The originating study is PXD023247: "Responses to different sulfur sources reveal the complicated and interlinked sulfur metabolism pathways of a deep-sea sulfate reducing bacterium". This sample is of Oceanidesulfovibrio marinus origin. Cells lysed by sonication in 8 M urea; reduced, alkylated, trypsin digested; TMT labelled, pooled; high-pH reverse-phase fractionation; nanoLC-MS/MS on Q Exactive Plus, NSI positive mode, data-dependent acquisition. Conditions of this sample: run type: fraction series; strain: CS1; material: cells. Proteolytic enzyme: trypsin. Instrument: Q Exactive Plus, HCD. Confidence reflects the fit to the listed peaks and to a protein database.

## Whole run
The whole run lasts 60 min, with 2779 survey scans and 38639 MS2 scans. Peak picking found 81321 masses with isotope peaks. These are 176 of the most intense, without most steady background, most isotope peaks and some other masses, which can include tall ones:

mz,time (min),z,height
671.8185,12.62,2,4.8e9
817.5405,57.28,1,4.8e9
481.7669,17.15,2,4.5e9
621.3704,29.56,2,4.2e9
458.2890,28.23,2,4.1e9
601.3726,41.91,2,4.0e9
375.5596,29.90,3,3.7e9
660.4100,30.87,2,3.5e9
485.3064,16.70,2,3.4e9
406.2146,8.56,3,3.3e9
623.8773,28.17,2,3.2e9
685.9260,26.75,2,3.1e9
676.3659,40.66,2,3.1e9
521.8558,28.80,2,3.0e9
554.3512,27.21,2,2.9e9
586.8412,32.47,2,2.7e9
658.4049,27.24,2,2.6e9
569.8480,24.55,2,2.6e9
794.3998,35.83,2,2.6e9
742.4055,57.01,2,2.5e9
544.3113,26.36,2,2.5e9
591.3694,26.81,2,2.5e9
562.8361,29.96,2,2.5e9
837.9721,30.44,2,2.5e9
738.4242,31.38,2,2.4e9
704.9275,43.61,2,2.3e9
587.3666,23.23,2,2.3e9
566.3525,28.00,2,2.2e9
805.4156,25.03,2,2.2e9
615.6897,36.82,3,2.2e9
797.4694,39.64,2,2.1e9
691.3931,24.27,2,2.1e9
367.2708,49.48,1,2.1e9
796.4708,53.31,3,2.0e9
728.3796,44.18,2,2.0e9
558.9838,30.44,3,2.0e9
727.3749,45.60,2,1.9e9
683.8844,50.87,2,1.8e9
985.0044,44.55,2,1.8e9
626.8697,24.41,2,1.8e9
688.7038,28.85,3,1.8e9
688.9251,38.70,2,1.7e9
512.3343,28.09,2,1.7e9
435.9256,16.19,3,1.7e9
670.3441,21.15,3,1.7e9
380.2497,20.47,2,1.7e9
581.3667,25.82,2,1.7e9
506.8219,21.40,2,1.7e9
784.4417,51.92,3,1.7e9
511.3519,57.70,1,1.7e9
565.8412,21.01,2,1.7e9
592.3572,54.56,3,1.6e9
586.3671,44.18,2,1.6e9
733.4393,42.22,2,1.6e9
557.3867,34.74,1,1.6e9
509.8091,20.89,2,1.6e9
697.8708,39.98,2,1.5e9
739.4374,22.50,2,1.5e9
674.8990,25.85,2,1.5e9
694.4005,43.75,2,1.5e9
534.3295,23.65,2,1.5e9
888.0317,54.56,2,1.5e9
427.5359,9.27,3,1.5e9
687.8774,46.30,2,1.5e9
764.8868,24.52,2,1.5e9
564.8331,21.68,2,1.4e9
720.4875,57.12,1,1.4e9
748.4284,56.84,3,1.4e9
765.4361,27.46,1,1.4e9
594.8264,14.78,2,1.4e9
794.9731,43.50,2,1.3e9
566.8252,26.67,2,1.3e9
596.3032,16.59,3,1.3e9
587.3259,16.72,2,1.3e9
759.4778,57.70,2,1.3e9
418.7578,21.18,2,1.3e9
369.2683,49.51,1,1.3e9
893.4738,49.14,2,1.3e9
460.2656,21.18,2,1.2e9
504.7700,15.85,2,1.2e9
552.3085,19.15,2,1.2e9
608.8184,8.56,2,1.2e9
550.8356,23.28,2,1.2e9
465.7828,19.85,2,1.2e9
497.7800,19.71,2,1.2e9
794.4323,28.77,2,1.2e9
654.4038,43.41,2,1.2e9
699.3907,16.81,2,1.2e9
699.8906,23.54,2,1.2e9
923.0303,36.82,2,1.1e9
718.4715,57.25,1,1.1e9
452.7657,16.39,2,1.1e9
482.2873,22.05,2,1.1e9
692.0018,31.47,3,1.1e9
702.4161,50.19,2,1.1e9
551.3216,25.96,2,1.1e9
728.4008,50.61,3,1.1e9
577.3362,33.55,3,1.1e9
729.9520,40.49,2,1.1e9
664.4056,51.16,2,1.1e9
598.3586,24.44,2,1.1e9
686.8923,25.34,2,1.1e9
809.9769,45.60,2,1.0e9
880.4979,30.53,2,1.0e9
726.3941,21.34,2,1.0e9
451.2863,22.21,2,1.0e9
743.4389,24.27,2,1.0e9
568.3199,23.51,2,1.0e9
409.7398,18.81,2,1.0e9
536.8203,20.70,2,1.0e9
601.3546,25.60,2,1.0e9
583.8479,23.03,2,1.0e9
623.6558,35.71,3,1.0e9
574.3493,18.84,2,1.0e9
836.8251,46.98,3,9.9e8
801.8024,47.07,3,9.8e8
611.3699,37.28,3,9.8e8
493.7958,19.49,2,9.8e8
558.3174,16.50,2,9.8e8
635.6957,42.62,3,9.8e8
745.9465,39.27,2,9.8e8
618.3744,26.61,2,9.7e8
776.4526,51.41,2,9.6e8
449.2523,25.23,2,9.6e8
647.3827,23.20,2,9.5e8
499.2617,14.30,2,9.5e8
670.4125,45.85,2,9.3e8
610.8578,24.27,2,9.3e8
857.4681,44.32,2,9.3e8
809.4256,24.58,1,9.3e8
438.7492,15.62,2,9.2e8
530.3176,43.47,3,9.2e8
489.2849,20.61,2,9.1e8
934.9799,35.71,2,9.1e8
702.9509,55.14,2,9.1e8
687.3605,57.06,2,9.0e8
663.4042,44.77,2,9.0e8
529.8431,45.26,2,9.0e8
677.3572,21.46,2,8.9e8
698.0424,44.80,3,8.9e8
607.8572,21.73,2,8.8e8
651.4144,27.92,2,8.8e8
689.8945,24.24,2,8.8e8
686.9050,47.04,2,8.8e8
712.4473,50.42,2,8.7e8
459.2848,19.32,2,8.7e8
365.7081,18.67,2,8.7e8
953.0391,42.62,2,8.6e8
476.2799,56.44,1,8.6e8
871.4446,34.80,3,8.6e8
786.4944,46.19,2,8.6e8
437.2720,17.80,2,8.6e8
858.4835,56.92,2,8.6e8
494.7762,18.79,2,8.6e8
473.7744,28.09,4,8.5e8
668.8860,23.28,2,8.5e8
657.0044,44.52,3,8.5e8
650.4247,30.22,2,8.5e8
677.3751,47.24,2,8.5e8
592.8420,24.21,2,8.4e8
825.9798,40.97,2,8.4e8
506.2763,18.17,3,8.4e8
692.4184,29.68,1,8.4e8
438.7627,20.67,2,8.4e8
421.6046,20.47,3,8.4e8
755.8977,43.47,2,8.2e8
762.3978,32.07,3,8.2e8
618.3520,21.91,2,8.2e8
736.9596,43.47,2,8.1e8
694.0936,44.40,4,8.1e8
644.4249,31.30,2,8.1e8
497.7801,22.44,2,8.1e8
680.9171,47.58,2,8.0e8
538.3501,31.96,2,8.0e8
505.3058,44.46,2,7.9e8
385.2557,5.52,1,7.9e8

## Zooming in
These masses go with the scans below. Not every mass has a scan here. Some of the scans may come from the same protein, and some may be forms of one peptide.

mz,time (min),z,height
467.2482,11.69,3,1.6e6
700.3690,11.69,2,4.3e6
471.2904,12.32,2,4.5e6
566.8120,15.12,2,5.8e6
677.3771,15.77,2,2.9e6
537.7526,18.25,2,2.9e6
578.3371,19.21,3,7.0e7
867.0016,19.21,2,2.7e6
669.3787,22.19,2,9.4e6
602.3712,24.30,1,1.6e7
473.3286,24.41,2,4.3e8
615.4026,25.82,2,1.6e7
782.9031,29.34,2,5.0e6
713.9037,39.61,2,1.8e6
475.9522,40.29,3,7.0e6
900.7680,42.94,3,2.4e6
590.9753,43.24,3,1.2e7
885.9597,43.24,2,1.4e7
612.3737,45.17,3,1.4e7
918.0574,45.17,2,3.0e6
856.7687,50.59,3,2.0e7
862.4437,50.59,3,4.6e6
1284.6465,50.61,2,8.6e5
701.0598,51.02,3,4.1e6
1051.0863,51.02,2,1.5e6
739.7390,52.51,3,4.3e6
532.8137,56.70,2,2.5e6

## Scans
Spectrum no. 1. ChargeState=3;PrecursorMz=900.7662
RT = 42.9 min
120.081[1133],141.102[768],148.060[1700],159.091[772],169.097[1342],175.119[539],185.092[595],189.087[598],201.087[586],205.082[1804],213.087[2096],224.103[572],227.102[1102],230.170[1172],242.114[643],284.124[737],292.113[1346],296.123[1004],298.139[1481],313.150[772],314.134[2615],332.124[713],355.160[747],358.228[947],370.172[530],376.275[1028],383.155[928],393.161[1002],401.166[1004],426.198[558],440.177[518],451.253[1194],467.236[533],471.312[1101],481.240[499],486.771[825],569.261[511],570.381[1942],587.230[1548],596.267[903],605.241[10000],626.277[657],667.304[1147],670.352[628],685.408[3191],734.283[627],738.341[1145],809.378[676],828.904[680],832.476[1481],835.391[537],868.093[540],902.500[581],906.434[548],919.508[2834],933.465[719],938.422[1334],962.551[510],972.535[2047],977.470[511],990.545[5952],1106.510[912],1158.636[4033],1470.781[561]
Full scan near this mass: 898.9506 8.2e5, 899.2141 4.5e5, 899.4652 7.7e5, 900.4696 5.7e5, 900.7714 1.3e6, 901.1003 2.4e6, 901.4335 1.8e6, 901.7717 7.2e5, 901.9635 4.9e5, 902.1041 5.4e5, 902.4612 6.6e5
Sequences that fit:
  [TMT6plex]-QLVDFSAPAPSGAGPEAAAEPDTSGE (prob. 99%)
Protein: Cytosine deaminase (codA, A0ABX6NDN6)
Interpreted peaks:
148.060  y1
205.082  y2
292.113  y3
393.161  y4
605.241  y6
734.283  y7
358.228  b1
471.312  b2
570.381  b3
685.408  b4
832.476  b5
919.508  b6
990.545  b7
1158.636  b9
1470.781  b13
587.230  y6-H2O
972.535  b7-H2O
962.551  a7
141.102  AP-CO internal
169.097  AP internal
185.092  PS internal
189.087  TS internal
201.087  EA internal
213.087  PD internal
224.103  PSG-H2O internal
227.102  PE internal
242.114  PSG internal
284.124  GPE internal
296.123  PDT-H2O internal
298.139  PEA internal
313.150  APSG internal
314.134  PDT internal
355.160  AGPE internal
370.172  PSGAG internal
401.166  PDTS internal
481.240  PAPSGA internal
120.081  Imm-F
230.170  whole tag

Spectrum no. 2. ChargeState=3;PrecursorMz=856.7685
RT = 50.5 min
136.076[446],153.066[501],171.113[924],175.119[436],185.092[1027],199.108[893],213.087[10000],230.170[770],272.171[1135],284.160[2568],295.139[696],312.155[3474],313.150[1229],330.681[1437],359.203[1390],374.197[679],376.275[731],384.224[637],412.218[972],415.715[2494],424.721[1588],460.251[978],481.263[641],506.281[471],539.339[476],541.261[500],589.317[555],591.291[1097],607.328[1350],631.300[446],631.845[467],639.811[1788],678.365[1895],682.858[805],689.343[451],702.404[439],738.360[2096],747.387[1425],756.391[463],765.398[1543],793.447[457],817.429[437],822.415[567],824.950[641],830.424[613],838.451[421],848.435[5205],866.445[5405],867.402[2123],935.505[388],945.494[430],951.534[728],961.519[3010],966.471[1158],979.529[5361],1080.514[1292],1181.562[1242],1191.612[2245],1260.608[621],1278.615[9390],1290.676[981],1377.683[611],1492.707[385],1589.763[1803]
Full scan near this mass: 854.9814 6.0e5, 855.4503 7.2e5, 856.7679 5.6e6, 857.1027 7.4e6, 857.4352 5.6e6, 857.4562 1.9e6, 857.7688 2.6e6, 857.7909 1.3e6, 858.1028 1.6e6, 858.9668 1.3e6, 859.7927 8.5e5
Sequences that fit:
  [TMT6plex]-EFTASTLPDVPTNVEFMTSPR (prob. 99%)
Protein: Universal stress protein (DQK91_10555, A0A6P1ZHB9)
Interpreted peaks:
175.119  y1
272.171  y2
359.203  y3
460.251  y4
591.291  y5
738.360  y6
867.402  y7
966.471  y8
1080.514  y9
1181.562  y10
1278.615  y11
639.811  y11++
1377.683  y12
689.343  y12++
1492.707  y13
1589.763  y14
506.281  b2
607.328  b3
678.365  b4
765.398  b5
866.445  b6
979.529  b7
1191.612  b9
1290.676  b10
1260.608  y11-H2O
631.300  y11-NH3++
589.317  b3-H2O
747.387  b5-H2O
848.435  b6-H2O
961.519  b7-H2O
838.451  a6
951.534  a7
171.113  PT-CO internal
185.092  SP internal
199.108  PT internal
213.087  PD internal
295.139  PTN-H2O internal
312.155  PDV internal
313.150  PTN internal
412.218  VPTN internal
541.261  PTNVE internal
230.170  whole tag

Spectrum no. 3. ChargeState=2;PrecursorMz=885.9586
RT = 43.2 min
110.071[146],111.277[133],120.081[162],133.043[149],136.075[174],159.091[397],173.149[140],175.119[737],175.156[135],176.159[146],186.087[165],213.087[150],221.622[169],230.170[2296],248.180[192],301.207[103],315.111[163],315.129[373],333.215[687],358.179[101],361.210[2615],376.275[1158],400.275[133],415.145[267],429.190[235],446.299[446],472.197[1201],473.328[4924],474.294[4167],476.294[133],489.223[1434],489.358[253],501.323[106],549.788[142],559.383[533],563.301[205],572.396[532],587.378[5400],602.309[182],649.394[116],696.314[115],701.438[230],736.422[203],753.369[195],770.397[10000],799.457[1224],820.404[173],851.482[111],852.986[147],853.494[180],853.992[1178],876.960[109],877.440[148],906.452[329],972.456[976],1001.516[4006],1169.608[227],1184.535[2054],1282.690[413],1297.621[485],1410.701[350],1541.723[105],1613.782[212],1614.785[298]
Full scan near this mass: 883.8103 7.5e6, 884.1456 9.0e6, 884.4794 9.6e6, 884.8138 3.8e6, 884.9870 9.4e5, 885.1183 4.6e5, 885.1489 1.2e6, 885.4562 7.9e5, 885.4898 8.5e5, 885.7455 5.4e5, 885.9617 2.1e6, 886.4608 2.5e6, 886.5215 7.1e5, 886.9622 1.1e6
Sequences that fit:
  [TMT6plex]-MLLPDSDPALPGC[Carbamidomethyl]R (prob. 99%)
Protein: GAF domain-containing protein (E8L03_01910, A0ABX6NAY6)
Interpreted peaks:
175.119  y1
489.223  y4
602.309  y5
770.397  y7
972.456  y9
1184.535  y11
1297.621  y12
1410.701  y13
361.210  b1
474.294  b2
587.378  b3
799.457  b5
1001.516  b7
1169.608  b9
1282.690  b10
472.197  y4-NH3
753.369  y7-NH3
333.215  a1
446.299  a2
559.383  a3
877.440  prec-NH3++
213.087  PD internal
315.111  PGC[Carbamidomethyl] internal
415.145  PDSD internal
133.043  Imm-C(cam)
230.170  whole tag

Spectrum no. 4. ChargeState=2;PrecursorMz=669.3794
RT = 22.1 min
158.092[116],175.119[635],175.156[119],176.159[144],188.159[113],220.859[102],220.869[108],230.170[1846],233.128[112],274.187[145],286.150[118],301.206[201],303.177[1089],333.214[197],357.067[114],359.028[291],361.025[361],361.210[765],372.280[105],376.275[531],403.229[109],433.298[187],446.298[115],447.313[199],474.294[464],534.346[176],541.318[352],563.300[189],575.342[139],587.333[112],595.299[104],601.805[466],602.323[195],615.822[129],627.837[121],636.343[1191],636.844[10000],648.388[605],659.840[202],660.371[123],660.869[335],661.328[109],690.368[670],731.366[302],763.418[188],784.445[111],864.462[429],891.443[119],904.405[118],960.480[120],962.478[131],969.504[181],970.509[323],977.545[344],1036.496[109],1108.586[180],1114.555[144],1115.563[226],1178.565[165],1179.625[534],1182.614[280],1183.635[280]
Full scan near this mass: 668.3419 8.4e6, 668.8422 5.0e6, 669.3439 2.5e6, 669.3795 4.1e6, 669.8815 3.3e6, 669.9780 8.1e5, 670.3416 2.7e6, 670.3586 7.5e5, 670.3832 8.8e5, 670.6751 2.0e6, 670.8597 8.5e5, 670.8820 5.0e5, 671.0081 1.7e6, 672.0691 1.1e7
Sequences that fit:
  [TMT6plex]-MITDNSAK[TMT6plex] (prob. 99%)
Protein: Cytosine deaminase (codA, A0ABX6NDN6)
Interpreted peaks:
376.275  y1
447.313  y2
534.346  y3
648.388  y4
763.418  y5
864.462  y6
977.545  y7
361.210  b1
474.294  b2
575.342  b3
690.368  b4
891.443  b6
962.478  b7
333.214  a1
446.298  a2
660.371  prec-H2O++
660.869  prec-NH3++
230.170  whole tag

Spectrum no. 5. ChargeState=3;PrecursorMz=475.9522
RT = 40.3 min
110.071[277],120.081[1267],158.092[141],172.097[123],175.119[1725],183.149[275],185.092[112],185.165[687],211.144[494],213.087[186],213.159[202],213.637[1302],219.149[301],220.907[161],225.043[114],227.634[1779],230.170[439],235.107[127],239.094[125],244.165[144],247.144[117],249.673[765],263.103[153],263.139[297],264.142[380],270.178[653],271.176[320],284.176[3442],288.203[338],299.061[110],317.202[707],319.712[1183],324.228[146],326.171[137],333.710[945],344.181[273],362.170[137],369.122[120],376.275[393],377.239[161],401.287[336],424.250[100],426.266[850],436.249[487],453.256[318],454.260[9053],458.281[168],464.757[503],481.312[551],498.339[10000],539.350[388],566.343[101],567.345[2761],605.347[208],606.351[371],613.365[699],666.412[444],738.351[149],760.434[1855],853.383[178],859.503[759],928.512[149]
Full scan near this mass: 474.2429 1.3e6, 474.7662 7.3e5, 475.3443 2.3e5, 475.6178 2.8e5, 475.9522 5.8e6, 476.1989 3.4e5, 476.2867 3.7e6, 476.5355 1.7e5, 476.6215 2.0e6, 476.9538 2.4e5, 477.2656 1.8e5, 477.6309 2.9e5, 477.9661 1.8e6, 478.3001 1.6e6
Sequences that fit: no peptide assigned

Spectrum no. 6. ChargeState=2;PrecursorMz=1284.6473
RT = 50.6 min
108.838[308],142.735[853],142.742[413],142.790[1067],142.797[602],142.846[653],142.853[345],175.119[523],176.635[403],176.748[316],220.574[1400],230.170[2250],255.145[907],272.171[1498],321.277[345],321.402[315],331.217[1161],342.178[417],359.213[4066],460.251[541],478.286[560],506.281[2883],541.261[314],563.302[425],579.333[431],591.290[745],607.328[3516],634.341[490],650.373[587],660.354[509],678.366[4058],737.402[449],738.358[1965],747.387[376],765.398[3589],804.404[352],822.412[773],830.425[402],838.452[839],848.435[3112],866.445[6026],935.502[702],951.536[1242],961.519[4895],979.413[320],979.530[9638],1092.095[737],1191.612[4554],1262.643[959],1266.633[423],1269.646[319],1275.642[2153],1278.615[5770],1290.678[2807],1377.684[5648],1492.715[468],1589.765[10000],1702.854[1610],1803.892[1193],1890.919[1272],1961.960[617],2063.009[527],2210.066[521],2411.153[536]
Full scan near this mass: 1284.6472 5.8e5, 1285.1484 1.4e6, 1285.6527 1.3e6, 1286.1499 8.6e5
The same neutral mass as scan 2, at another charge and at about the same time. Shared peaks include that scan's y2, y4, y5, y6, y11, y12, y13 and y14.
Sequences that fit:
  [TMT6plex]-EFTASTLPDVPTNVEFMTSPR (prob. 99%)
Protein: Universal stress protein (DQK91_10555, A0A6P1ZHB9)
Interpreted peaks:
175.119  y1
272.171  y2
460.251  y4
591.290  y5
738.358  y6
1278.615  y11
1377.684  y12
1492.715  y13
1589.765  y14
1702.854  y15
1803.892  y16
1890.919  y17
1961.960  y18
2063.009  y19
359.213  b1
506.281  b2
607.328  b3
678.366  b4
765.398  b5
866.445  b6
979.530  b7
1191.612  b9
1290.678  b10
255.145  y2-NH3
342.178  y3-NH3
660.354  b4-H2O
747.387  b5-H2O
848.435  b6-H2O
961.519  b7-H2O
331.217  a1
478.286  a2
579.333  a3
650.373  a4
737.402  a5
838.452  a6
951.536  a7
1275.642  prec-H2O++
541.261  PTNVE internal
230.170  whole tag

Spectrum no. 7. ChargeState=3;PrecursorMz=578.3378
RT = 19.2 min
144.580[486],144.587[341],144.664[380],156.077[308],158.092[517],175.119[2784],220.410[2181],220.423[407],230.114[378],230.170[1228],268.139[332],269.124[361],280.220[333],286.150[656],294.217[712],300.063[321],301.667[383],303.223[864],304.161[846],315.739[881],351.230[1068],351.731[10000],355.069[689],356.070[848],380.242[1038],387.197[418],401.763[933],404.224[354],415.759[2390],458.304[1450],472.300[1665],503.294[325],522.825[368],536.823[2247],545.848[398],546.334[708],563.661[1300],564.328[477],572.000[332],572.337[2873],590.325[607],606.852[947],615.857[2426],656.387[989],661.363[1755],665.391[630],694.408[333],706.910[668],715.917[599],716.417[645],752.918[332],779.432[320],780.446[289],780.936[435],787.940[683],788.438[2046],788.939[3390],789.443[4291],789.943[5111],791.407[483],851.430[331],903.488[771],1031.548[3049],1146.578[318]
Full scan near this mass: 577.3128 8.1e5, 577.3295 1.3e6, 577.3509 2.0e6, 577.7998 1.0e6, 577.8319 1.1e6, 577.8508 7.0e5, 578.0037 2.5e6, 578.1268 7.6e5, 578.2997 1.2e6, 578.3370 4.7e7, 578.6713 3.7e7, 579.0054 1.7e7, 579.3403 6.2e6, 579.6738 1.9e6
Sequences that fit:
  [TMT6plex]-K[TMT6plex]DGAIEASVTQR (prob. 99%)
Protein: CoB--CoM heterodisulfide reductase iron-sulfur subunit A family protein (DQK91_16370, A0A6P1ZHA7)
Interpreted peaks:
175.119  y1
404.224  y3
503.294  y4
590.325  y5
661.363  y6
903.488  y8
1031.548  y10
1146.578  y11
294.217  b1++
351.731  b2++
380.242  b3++
415.759  b4++
472.300  b5++
536.823  b6++
572.337  b7++
615.857  b8++
665.391  b9++
715.917  b10++
158.092  y1-NH3
286.150  y2-NH3
387.197  y3-NH3
606.852  b8-H2O++
656.387  b9-H2O++
706.910  b10-H2O++
230.114  TQ internal
230.170  whole tag
716.417  b10++ iso1

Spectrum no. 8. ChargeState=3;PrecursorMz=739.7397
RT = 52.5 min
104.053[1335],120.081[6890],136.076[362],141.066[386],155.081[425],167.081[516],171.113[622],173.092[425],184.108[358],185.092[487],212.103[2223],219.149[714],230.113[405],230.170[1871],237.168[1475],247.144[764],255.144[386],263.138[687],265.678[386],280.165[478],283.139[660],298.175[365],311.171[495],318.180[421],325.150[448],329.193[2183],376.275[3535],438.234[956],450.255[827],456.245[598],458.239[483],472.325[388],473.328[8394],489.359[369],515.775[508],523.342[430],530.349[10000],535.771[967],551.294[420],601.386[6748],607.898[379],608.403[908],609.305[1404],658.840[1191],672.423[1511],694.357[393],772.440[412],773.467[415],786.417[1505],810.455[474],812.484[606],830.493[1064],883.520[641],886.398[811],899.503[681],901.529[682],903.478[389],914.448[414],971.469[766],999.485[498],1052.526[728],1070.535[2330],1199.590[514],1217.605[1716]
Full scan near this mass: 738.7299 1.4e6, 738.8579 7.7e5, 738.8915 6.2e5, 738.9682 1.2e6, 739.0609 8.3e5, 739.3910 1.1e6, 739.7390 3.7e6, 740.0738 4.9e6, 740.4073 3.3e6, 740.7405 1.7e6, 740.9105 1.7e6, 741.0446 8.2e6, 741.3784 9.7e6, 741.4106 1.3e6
Sequences that fit:
  TGPSLTDLEGVFVAGTAAGPK[TMT6plex] (prob. 99%)
Protein: CoB--CoM heterodisulfide reductase iron-sulfur subunit A family protein (DQK91_16370, A0A6P1ZHA7)
Interpreted peaks:
376.275  y1
473.328  y2
237.168  y2++
530.349  y3
265.678  y3++
601.386  y4
672.423  y5
773.467  y6
830.493  y7
901.529  y8
456.245  b5
914.448  b9
971.469  b10
1070.535  b11
1217.605  b12
812.484  y7-H2O
883.520  y8-H2O
141.066  b2-H2O
325.150  b4-H2O
438.234  b5-H2O
1052.526  b11-H2O
1199.590  b12-H2O
155.081  GP internal
167.081  PS-H2O internal
171.113  VA internal
173.092  TA internal
185.092  PS internal
212.103  AGT-H2O internal
219.149  VF-CO internal
230.113  AGT internal
247.144  VF internal
280.165  PSL-H2O internal
298.175  PSL internal
318.180  FVA internal
120.081  Imm-F
230.170  whole tag

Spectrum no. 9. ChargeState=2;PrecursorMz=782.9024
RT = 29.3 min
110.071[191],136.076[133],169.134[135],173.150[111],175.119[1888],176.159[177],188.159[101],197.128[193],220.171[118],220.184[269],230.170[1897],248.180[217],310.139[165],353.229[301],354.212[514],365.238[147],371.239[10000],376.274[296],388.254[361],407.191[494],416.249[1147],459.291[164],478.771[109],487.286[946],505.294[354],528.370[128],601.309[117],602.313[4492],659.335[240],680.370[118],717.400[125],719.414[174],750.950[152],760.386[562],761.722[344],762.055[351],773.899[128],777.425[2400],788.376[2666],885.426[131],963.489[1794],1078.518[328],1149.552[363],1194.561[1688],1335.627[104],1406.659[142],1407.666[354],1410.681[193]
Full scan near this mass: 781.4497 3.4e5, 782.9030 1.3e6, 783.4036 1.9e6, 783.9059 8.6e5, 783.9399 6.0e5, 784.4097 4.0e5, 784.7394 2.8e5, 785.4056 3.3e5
Sequences that fit:
  [TMT6plex]-WAN[Deamidated]GEPPPDPVR (prob. 99%)
Protein: SWIM-type domain-containing protein (E8L03_17880, A0ABX6NM20)
Interpreted peaks:
175.119  y1
371.239  y3
680.370  y6
777.425  y7
963.489  y9
1078.518  y10
1149.552  y11
416.249  b1
487.286  b2
602.313  b3
659.335  b4
788.376  b5
885.426  b6
1194.561  b9
353.229  y3-H2O
354.212  y3-NH3
388.254  a1
459.291  a2
760.386  a5
773.899  prec-H2O++
169.134  PV-CO internal
197.128  PV internal
310.139  PPD internal
407.191  PPPD internal
230.170  whole tag

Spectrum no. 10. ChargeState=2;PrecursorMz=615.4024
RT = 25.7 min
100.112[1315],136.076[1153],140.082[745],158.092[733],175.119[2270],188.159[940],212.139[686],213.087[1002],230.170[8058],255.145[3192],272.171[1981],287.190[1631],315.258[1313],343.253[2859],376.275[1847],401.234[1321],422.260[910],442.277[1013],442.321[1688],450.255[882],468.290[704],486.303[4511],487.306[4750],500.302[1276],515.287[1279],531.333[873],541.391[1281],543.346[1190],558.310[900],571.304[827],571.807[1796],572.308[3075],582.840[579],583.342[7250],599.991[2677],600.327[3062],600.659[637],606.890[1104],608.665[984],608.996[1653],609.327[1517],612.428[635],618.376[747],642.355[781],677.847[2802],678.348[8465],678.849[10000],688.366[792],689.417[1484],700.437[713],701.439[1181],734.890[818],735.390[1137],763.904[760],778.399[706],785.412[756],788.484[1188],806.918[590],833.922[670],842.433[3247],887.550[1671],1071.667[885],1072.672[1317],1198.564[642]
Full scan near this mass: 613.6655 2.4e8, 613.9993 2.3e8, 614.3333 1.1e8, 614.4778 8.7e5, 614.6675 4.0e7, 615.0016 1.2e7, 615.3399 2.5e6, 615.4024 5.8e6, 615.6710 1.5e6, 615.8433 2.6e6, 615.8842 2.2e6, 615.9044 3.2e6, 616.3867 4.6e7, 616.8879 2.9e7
Sequences that fit:
  [TMT6plex]-IVVANQK[TMT6plex] (prob. 99%)
Protein: ParA family protein (DQK91_04135, A0A6P1ZN73)
Interpreted peaks:
376.275  y1
618.376  y3
689.417  y4
788.484  y5
887.550  y6
343.253  b1
442.321  b2
541.391  b3
612.428  b4
487.306  y2-NH3
315.258  a1
606.890  prec-NH3++
230.170  whole tag

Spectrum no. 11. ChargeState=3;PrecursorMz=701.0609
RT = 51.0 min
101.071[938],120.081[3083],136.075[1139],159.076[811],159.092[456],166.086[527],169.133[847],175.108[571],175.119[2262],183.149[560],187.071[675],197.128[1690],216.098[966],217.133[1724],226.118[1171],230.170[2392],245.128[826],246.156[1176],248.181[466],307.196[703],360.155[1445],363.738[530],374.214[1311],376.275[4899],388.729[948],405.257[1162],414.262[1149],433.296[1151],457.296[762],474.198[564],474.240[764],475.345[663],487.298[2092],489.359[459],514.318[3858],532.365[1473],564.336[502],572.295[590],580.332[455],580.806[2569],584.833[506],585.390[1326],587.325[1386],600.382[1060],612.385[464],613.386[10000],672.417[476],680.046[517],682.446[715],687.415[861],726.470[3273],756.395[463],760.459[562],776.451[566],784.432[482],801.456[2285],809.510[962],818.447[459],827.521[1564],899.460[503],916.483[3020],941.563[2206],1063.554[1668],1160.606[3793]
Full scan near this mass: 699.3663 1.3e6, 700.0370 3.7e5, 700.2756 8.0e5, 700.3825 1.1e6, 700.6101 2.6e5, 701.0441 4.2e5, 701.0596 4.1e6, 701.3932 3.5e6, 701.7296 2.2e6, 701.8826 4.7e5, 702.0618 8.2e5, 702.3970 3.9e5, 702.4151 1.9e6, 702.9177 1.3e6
Sequences that fit:
  [TMT6plex]-AGVGVITNPFDNSILQAR (prob. 99%)
Protein: Cytosine deaminase (codA, A0ABX6NDN6)
Interpreted peaks:
175.119  y1
246.156  y2
374.214  y3
487.298  y4
600.382  y5
687.415  y6
801.456  y7
916.483  y8
1063.554  y9
1160.606  y10
580.806  y10++
457.296  b3
514.318  b4
613.386  b5
726.470  b6
827.521  b7
941.563  b8
784.432  y7-NH3
899.460  y8-NH3
572.295  y10-NH3++
809.510  b7-H2O
585.390  a5
216.098  TN internal
217.133  PF-CO internal
245.128  PF internal
360.155  PFD internal
474.198  NPFD internal
101.071  Imm-Q
120.081  Imm-F
230.170  whole tag

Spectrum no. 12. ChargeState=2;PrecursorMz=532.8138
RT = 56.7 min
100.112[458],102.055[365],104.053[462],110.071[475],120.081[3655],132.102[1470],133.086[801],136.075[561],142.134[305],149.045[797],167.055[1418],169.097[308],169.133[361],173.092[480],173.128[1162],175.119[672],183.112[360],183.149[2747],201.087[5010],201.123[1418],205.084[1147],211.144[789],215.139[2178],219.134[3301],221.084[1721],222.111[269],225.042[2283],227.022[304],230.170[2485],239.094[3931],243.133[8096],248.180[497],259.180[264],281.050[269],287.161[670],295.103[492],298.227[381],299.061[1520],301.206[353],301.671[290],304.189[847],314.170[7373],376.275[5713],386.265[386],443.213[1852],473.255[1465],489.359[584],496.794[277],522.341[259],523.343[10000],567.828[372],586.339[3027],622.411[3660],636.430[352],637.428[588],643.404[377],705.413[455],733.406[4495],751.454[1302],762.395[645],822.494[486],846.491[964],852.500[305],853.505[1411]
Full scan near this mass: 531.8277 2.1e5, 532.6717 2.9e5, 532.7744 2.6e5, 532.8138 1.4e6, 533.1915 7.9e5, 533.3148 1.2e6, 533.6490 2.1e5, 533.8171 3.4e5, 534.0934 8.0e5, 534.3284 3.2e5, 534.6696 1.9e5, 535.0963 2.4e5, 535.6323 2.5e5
Sequences that fit:
  [TMT6plex]-NELFLSL (prob. 95%)
Protein: GAF domain-containing protein (E8L03_01910, A0ABX6NAY6)
Interpreted peaks:
132.102  y1
219.134  y2
473.255  b2
586.339  b3
733.406  b4
846.491  b5
201.123  y2-H2O
705.413  a4
102.055  Imm-E
120.081  Imm-F
230.170  whole tag

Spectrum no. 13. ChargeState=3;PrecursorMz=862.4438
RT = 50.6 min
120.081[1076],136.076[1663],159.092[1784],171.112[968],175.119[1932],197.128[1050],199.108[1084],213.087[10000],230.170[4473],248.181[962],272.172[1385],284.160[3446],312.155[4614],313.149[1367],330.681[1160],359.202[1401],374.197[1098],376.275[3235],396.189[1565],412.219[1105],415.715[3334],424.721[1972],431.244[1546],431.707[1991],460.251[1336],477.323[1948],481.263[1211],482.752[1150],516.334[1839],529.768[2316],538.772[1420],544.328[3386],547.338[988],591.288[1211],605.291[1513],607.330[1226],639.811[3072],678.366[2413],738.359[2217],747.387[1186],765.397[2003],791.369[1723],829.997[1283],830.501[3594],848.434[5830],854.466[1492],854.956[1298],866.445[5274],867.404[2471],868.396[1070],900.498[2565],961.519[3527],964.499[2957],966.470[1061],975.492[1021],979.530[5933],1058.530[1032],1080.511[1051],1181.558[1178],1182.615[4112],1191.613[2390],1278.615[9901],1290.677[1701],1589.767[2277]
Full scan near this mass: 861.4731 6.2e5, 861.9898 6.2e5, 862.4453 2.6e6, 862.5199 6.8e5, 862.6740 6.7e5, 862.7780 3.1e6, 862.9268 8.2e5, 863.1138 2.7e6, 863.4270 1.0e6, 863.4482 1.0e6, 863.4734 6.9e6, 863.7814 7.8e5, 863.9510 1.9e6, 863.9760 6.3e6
Sequences that fit:
  [TMT6plex]-EFTASTLP[Oxidation]DVPTNVEFMTSPR isolated at M+1 (prob. 80%)
  [TMT6plex]-EFTASTLPDVP[Oxidation]TNVEFMTSPR isolated at M+1 (prob. 10%)
The doubt is over which residue is modified.
Protein: Universal stress protein (DQK91_10555, A0A6P1ZHB9)
Interpreted peaks, taking the likeliest candidate:
175.119  y1
272.172  y2
359.202  y3
460.251  y4
591.288  y5
738.359  y6
867.404  y7
966.470  y8
1080.511  y9
1181.558  y10
1278.615  y11
639.811  y11++
607.330  b3
678.366  b4
765.397  b5
866.445  b6
979.530  b7
747.387  b5-H2O
848.434  b6-H2O
961.519  b7-H2O
312.155  DVP internal
313.149  PTN internal
412.219  VPTN internal
120.081  Imm-F
230.170  whole tag

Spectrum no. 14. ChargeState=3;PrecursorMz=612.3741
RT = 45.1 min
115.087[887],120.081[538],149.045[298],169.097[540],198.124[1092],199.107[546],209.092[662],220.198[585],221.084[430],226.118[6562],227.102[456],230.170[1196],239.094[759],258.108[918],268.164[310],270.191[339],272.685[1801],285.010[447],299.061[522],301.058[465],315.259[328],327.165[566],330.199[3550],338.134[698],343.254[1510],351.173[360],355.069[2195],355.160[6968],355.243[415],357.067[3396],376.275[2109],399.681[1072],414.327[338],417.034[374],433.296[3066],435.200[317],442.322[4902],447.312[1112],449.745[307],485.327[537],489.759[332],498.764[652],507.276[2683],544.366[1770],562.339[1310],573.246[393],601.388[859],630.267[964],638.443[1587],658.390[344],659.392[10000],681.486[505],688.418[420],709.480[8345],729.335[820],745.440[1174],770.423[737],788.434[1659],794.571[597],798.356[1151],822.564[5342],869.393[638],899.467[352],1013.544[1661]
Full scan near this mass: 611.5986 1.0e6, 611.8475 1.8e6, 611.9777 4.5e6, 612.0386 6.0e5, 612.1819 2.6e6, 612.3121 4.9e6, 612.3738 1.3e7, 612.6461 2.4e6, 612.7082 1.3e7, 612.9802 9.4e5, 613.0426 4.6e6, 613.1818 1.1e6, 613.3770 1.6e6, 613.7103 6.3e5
Sequences that fit:
  [TMT6plex]-IVPVAIPQEPEGK[TMT6plex] (prob. 99%)
Protein: SWIM-type domain-containing protein (E8L03_17880, A0ABX6NM20)
Interpreted peaks:
376.275  y1
433.296  y2
562.339  y3
659.392  y4
330.199  y4++
788.434  y5
1013.544  y7
507.276  y7++
343.254  b1
442.322  b2
638.443  b4
709.480  b5
822.564  b6
770.423  y5-H2O
899.467  y6-NH3
449.745  y6-H2O++
498.764  y7-NH3++
315.259  a1
414.327  a2
681.486  a5
794.571  a6
198.124  PQ-CO internal
199.107  EP-CO internal
209.092  EP-H2O internal
226.118  PQ internal
227.102  EP internal
258.108  QE internal
268.164  PVA internal
355.160  PQE internal
230.170  whole tag

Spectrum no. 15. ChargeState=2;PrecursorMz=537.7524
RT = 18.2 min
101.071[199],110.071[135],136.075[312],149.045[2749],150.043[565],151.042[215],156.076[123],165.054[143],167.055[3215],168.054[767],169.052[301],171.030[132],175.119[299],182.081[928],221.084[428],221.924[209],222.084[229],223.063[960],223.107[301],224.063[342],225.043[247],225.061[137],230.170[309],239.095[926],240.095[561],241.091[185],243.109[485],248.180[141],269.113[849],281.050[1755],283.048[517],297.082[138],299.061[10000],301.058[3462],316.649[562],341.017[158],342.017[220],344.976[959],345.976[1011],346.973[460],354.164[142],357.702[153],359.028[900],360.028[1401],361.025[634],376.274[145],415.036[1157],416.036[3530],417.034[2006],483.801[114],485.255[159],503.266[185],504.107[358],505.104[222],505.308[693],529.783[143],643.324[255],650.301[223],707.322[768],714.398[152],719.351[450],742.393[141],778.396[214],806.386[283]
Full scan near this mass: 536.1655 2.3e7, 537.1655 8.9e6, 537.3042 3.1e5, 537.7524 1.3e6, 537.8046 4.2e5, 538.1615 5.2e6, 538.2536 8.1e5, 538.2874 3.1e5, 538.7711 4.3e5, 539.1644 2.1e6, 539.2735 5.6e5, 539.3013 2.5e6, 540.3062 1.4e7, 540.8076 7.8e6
Sequences that fit:
  [TMT6plex]-DASM[Oxidation]GVSY (prob. 75%)
Protein: CoB--CoM heterodisulfide reductase iron-sulfur subunit A family protein (DQK91_16370, A0A6P1ZHA7), if the peptide is right
Interpreted peaks:
182.081  y1
269.113  y2
503.266  b3
650.301  b4
707.322  b5
806.386  b6
485.255  b3-H2O
643.324  b5-CH4SO
742.393  b6-CH4SO
778.396  a6
136.075  Imm-Y
230.170  whole tag

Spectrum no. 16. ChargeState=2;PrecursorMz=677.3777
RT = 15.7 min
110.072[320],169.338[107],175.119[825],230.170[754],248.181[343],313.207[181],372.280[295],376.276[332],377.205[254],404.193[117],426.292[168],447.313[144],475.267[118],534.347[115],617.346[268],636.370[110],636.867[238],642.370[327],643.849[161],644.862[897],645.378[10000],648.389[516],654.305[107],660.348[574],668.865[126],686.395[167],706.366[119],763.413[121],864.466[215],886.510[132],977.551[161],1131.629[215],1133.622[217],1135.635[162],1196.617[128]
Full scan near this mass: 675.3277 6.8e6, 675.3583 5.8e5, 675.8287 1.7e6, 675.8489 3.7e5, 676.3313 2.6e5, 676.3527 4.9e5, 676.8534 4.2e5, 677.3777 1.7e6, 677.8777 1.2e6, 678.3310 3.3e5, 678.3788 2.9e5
Compared with scan 4, this peptide measures about 16.00 Da heavier. The peaks in common include scan 4's y1, y2, y3, y4, y5, y6 and y7. Moved by the same mass: that scan's b1 to 377.205, b4 to 706.366.
Sequences that fit:
  [TMT6plex]-M[Oxidation]ITDNSAK[TMT6plex] (prob. 90%)
Protein: Cytosine deaminase (codA, A0ABX6NDN6)
Interpreted peaks:
376.276  y1
447.313  y2
534.347  y3
648.389  y4
763.413  y5
864.466  y6
977.551  y7
377.205  b1
706.366  b4
426.292  b2-CH4SO
642.370  b4-CH4SO
645.378  prec-CH4SO++
668.865  prec-NH3++
230.170  whole tag

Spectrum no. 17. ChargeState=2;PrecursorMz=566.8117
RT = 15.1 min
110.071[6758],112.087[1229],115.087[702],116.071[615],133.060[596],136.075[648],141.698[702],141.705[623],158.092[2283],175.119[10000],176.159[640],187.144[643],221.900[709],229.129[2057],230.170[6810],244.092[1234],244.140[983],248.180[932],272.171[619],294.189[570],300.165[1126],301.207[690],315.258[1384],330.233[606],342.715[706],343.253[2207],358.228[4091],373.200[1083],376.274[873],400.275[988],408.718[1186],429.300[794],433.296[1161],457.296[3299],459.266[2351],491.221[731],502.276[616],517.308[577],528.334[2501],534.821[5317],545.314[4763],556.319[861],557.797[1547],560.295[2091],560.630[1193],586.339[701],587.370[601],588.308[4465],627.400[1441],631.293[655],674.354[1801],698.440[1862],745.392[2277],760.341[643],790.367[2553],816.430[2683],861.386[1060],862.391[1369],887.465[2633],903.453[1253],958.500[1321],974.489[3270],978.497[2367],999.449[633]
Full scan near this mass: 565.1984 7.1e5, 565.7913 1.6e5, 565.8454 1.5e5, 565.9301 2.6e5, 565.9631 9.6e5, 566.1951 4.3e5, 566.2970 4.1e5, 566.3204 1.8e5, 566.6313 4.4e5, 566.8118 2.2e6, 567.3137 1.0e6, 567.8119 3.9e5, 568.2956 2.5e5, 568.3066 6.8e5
Sequences that fit:
  [TMT6plex]-LSDEAAAAR (prob. 99%)
Protein: HAMP domain-containing protein (E8L03_18705, A0ABX6NMG9)
Interpreted peaks:
175.119  y1
459.266  y5
588.308  y6
790.367  y8
343.253  b1
545.314  b3
674.354  b4
745.392  b5
816.430  b6
887.465  b7
958.500  b8
158.092  y1-NH3
229.129  y2-NH3
300.165  y3-NH3
315.258  a1
112.087  Imm-R-NH3
230.170  whole tag

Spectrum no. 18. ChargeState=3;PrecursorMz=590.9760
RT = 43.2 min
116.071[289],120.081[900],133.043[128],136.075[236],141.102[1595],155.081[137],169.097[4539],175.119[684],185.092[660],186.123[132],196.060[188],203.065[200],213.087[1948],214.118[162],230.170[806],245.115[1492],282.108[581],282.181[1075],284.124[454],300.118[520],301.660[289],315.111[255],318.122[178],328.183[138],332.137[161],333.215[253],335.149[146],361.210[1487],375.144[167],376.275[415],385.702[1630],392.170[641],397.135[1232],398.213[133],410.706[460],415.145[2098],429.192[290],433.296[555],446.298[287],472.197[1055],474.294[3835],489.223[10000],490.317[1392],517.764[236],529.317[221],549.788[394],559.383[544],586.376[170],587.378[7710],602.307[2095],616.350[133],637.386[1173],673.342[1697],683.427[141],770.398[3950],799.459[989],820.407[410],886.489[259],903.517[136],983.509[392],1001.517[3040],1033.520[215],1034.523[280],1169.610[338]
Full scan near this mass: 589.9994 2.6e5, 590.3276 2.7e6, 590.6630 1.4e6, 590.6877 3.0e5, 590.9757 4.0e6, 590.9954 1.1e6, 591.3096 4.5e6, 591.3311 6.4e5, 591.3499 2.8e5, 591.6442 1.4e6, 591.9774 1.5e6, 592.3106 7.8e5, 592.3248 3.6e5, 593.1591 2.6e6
The same neutral mass as scan 3, in a different charge state and at about the same time. Shared peaks include that scan's b3, b5, b7, b9, y1, y4, y5 and y7.
Sequences that fit:
  [TMT6plex]-MLLPDSDPALPGC[Carbamidomethyl]R (prob. 99%)
Protein: GAF domain-containing protein (E8L03_01910, A0ABX6NAY6)
Interpreted peaks:
175.119  y1
335.149  y2
392.170  y3
489.223  y4
245.115  y4++
602.307  y5
301.660  y5++
673.342  y6
770.398  y7
385.702  y7++
361.210  b1
474.294  b2
587.378  b3
799.459  b5
886.489  b6
1001.517  b7
1169.610  b9
318.122  y2-NH3
375.144  y3-NH3
472.197  y4-NH3
983.509  b7-H2O
333.215  a1
446.298  a2
559.383  a3
141.102  PA-CO internal
155.081  PG internal
169.097  PA internal
185.092  PD-CO internal
203.065  DS internal
213.087  PD internal
282.108  PDS-H2O internal
282.181  PAL internal
284.124  DPA internal
300.118  PDS internal
315.111  PGC[Carbamidomethyl] internal
415.145  PDSD internal
133.043  Imm-C(cam)
230.170  whole tag
Likely co-fragmented peptide: [TMT6plex]-DAISGM[Oxidation]VGGVFGGK[TMT6plex] (3+), giving y1 376.275, y2 433.296, y3 490.317, b3 529.317, b4 616.350, y4 637.386, b6 820.407, b9 1033.520

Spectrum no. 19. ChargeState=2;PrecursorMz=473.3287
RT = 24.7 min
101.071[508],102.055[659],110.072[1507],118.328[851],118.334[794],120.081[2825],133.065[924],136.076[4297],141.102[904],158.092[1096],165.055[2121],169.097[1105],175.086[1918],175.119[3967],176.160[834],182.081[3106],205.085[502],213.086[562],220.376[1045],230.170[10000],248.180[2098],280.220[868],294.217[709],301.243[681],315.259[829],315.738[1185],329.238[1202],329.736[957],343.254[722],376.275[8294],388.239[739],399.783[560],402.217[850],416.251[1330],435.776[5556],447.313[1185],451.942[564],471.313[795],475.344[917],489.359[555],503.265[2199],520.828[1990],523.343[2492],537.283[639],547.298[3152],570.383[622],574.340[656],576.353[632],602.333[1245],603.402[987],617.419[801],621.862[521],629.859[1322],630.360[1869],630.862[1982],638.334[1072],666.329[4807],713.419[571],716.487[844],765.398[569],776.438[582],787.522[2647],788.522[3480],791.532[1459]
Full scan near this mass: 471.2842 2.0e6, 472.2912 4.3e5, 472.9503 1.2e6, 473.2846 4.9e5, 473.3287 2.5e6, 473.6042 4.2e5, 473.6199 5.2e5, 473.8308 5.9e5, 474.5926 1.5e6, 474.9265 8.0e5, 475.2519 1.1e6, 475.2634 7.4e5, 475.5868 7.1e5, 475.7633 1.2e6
Sequences that fit: none found

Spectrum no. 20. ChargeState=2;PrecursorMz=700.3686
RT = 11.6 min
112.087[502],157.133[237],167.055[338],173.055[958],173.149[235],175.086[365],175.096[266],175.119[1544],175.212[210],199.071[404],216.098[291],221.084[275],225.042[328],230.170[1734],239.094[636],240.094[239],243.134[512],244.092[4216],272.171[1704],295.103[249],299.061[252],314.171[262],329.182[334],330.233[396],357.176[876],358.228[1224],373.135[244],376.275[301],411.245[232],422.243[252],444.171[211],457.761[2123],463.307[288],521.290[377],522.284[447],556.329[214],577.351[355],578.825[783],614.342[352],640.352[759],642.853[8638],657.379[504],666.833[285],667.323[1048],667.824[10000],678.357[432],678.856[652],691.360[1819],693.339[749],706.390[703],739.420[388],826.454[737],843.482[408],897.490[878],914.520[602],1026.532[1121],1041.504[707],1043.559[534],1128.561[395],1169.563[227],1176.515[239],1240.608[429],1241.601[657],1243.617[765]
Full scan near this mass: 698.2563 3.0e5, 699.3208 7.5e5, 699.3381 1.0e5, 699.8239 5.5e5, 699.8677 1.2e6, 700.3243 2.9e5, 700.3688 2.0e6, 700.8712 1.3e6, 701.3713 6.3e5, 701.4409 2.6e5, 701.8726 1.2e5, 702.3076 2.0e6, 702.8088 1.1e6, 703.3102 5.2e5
Sequences that fit:
  DGAIEASVTQRPR (prob. 99%)
Protein: CoB--CoM heterodisulfide reductase iron-sulfur subunit A family protein (DQK91_16370, A0A6P1ZHA7)
Interpreted peaks:
175.119  y1
272.171  y2
556.329  y4
657.379  y5
843.482  y7
422.243  y7++
914.520  y8
457.761  y8++
1043.559  y9
522.284  y9++
578.825  y10++
614.342  y11++
642.853  y12++
173.055  b2
244.092  b3
357.176  b4
1128.561  b11
411.245  y3-NH3
640.352  y5-NH3
739.420  y6-NH3
826.454  y7-NH3
897.490  y8-NH3
1026.532  y9-NH3
216.098  a3
329.182  a4
691.360  prec-H2O++
243.134  IE internal
314.171  AIE internal
112.087  Imm-R-NH3

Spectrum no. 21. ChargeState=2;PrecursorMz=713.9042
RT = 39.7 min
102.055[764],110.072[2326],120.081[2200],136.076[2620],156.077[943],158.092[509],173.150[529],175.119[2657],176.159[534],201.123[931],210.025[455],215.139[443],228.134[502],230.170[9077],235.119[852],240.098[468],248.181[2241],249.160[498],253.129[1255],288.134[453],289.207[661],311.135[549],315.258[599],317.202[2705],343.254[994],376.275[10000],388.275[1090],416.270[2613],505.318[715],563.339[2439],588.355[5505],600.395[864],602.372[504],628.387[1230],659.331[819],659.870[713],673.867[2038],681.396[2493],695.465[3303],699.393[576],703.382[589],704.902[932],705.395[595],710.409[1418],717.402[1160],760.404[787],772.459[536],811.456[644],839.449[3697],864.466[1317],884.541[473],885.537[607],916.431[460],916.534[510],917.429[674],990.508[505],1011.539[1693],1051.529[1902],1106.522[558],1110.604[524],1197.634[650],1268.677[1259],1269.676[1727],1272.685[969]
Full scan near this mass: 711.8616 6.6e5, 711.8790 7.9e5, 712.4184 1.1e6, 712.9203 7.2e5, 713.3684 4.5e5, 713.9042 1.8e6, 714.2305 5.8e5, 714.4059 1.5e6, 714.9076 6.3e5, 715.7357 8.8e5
Sequences that fit:
  [TMT6plex]-SVFFEPDK[TMT6plex] (prob. 99%)
Protein: ParA family protein (DQK91_04135, A0A6P1ZN73)
Interpreted peaks:
376.275  y1
588.355  y3
717.402  y4
864.466  y5
1011.539  y6
1110.604  y7
317.202  b1
416.270  b2
563.339  b3
710.409  b4
839.449  b5
1051.529  b7
699.393  y4-H2O
289.207  a1
388.275  a2
811.456  a5
704.902  prec-H2O++
705.395  prec-NH3++
102.055  Imm-E
120.081  Imm-F
230.170  whole tag

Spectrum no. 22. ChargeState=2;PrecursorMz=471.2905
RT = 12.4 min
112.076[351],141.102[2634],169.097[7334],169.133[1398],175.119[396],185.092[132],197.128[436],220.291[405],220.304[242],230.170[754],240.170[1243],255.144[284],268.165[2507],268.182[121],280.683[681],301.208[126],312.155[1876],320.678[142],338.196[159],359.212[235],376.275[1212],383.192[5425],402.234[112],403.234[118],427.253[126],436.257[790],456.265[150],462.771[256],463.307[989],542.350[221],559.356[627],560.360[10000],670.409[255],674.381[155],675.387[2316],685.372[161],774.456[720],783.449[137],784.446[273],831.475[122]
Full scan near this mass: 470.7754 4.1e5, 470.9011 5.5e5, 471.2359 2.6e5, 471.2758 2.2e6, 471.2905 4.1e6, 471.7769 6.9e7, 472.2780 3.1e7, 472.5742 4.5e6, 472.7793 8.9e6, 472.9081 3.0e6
Sequences that fit:
  [TMT6plex]-ALAGQPR (prob. 65%)
Protein: SWIM-type domain-containing protein (E8L03_17880, A0ABX6NM20), if the peptide is right
Interpreted peaks:
175.119  y1
301.208  b1
542.350  b4
670.409  b5
255.144  y2-NH3
462.771  prec-NH3++
230.170  whole tag

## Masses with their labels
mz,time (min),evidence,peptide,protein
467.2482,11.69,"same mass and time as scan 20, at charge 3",DGAIEASVTQRPR,CoB--CoM heterodisulfide reductase iron-sulfur subunit A family protein (A0A6P1ZHA7)
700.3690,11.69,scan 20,DGAIEASVTQRPR,CoB--CoM heterodisulfide reductase iron-sulfur subunit A family protein (A0A6P1ZHA7)
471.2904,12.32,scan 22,[TMT6plex]-ALAGQPR (uncertain),"SWIM-type domain-containing protein (A0ABX6NM20), if the peptide is right"
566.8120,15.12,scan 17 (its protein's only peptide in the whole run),[TMT6plex]-LSDEAAAAR,HAMP domain-containing protein (A0ABX6NMG9) (rests on one peptide)
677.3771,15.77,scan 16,[TMT6plex]-M[Oxidation]ITDNSAK[TMT6plex],codA
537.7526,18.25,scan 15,[TMT6plex]-DASM[Oxidation]GVSY (uncertain),"CoB--CoM heterodisulfide reductase iron-sulfur subunit A family protein (A0A6P1ZHA7), if the peptide is right"
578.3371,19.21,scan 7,[TMT6plex]-K[TMT6plex]DGAIEASVTQR,CoB--CoM heterodisulfide reductase iron-sulfur subunit A family protein (A0A6P1ZHA7)
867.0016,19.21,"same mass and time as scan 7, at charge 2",[TMT6plex]-K[TMT6plex]DGAIEASVTQR,CoB--CoM heterodisulfide reductase iron-sulfur subunit A family protein (A0A6P1ZHA7)
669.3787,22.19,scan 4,[TMT6plex]-MITDNSAK[TMT6plex],codA
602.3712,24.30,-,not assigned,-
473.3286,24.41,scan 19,not assigned,-
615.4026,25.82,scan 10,[TMT6plex]-IVVANQK[TMT6plex],ParA family protein (A0A6P1ZN73)
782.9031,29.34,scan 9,[TMT6plex]-WAN[Deamidated]GEPPPDPVR,SWIM-type domain-containing protein (A0ABX6NM20)
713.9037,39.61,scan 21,[TMT6plex]-SVFFEPDK[TMT6plex],ParA family protein (A0A6P1ZN73)
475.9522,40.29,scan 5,not assigned,-
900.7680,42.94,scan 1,[TMT6plex]-QLVDFSAPAPSGAGPEAAAEPDTSGE,codA
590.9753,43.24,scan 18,[TMT6plex]-MLLPDSDPALPGC[Carbamidomethyl]R,GAF domain-containing protein (A0ABX6NAY6)
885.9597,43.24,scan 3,[TMT6plex]-MLLPDSDPALPGC[Carbamidomethyl]R,GAF domain-containing protein (A0ABX6NAY6)
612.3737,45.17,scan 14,[TMT6plex]-IVPVAIPQEPEGK[TMT6plex],SWIM-type domain-containing protein (A0ABX6NM20)
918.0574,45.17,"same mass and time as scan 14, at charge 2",[TMT6plex]-IVPVAIPQEPEGK[TMT6plex],SWIM-type domain-containing protein (A0ABX6NM20)
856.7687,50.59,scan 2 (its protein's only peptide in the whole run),[TMT6plex]-EFTASTLPDVPTNVEFMTSPR,Universal stress protein (A0A6P1ZHB9) (rests on one peptide)
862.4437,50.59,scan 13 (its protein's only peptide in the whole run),[TMT6plex]-EFTASTLP[Oxidation]DVPTNVEFMTSPR isolated at M+1 (site uncertain),Universal stress protein (A0A6P1ZHB9) (rests on one peptide)
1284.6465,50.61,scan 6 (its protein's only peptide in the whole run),[TMT6plex]-EFTASTLPDVPTNVEFMTSPR,Universal stress protein (A0A6P1ZHB9) (rests on one peptide)
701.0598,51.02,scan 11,[TMT6plex]-AGVGVITNPFDNSILQAR,codA
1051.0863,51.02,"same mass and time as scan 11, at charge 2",[TMT6plex]-AGVGVITNPFDNSILQAR,codA
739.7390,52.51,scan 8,TGPSLTDLEGVFVAGTAAGPK[TMT6plex],CoB--CoM heterodisulfide reductase iron-sulfur subunit A family protein (A0A6P1ZHA7)
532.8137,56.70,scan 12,[TMT6plex]-NELFLSL,GAF domain-containing protein (A0ABX6NAY6)

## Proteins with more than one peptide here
- Scans 1, 4, 11 and 16: 3 peptides of Cytosine deaminase (codA, A0ABX6NDN6). These scans cover residues 263-280, 347-354 and 417-442 of its 442 residues.
- Scans 3, 12 and 18: 2 peptides of GAF domain-containing protein (E8L03_01910, A0ABX6NAY6). These scans cover residues 64-70 and 201-214 of its 432 residues.
- Scans 7, 8 and 20: 3 peptides of CoB--CoM heterodisulfide reductase iron-sulfur subunit A family protein (DQK91_16370, A0A6P1ZHA7). These scans cover residues 91-104 and 384-404 of its 454 residues. Scan 15 may belong here too.
- Scans 9 and 14: 2 peptides of SWIM-type domain-containing protein (E8L03_17880, A0ABX6NM20). These scans cover residues 98-110 and 146-157 of its 469 residues. Scan 22 may belong here too.
- Scans 10 and 21: 2 peptides of ParA family protein (DQK91_04135, A0A6P1ZN73). These scans cover residues 5-11 and 62-69 of its 259 residues.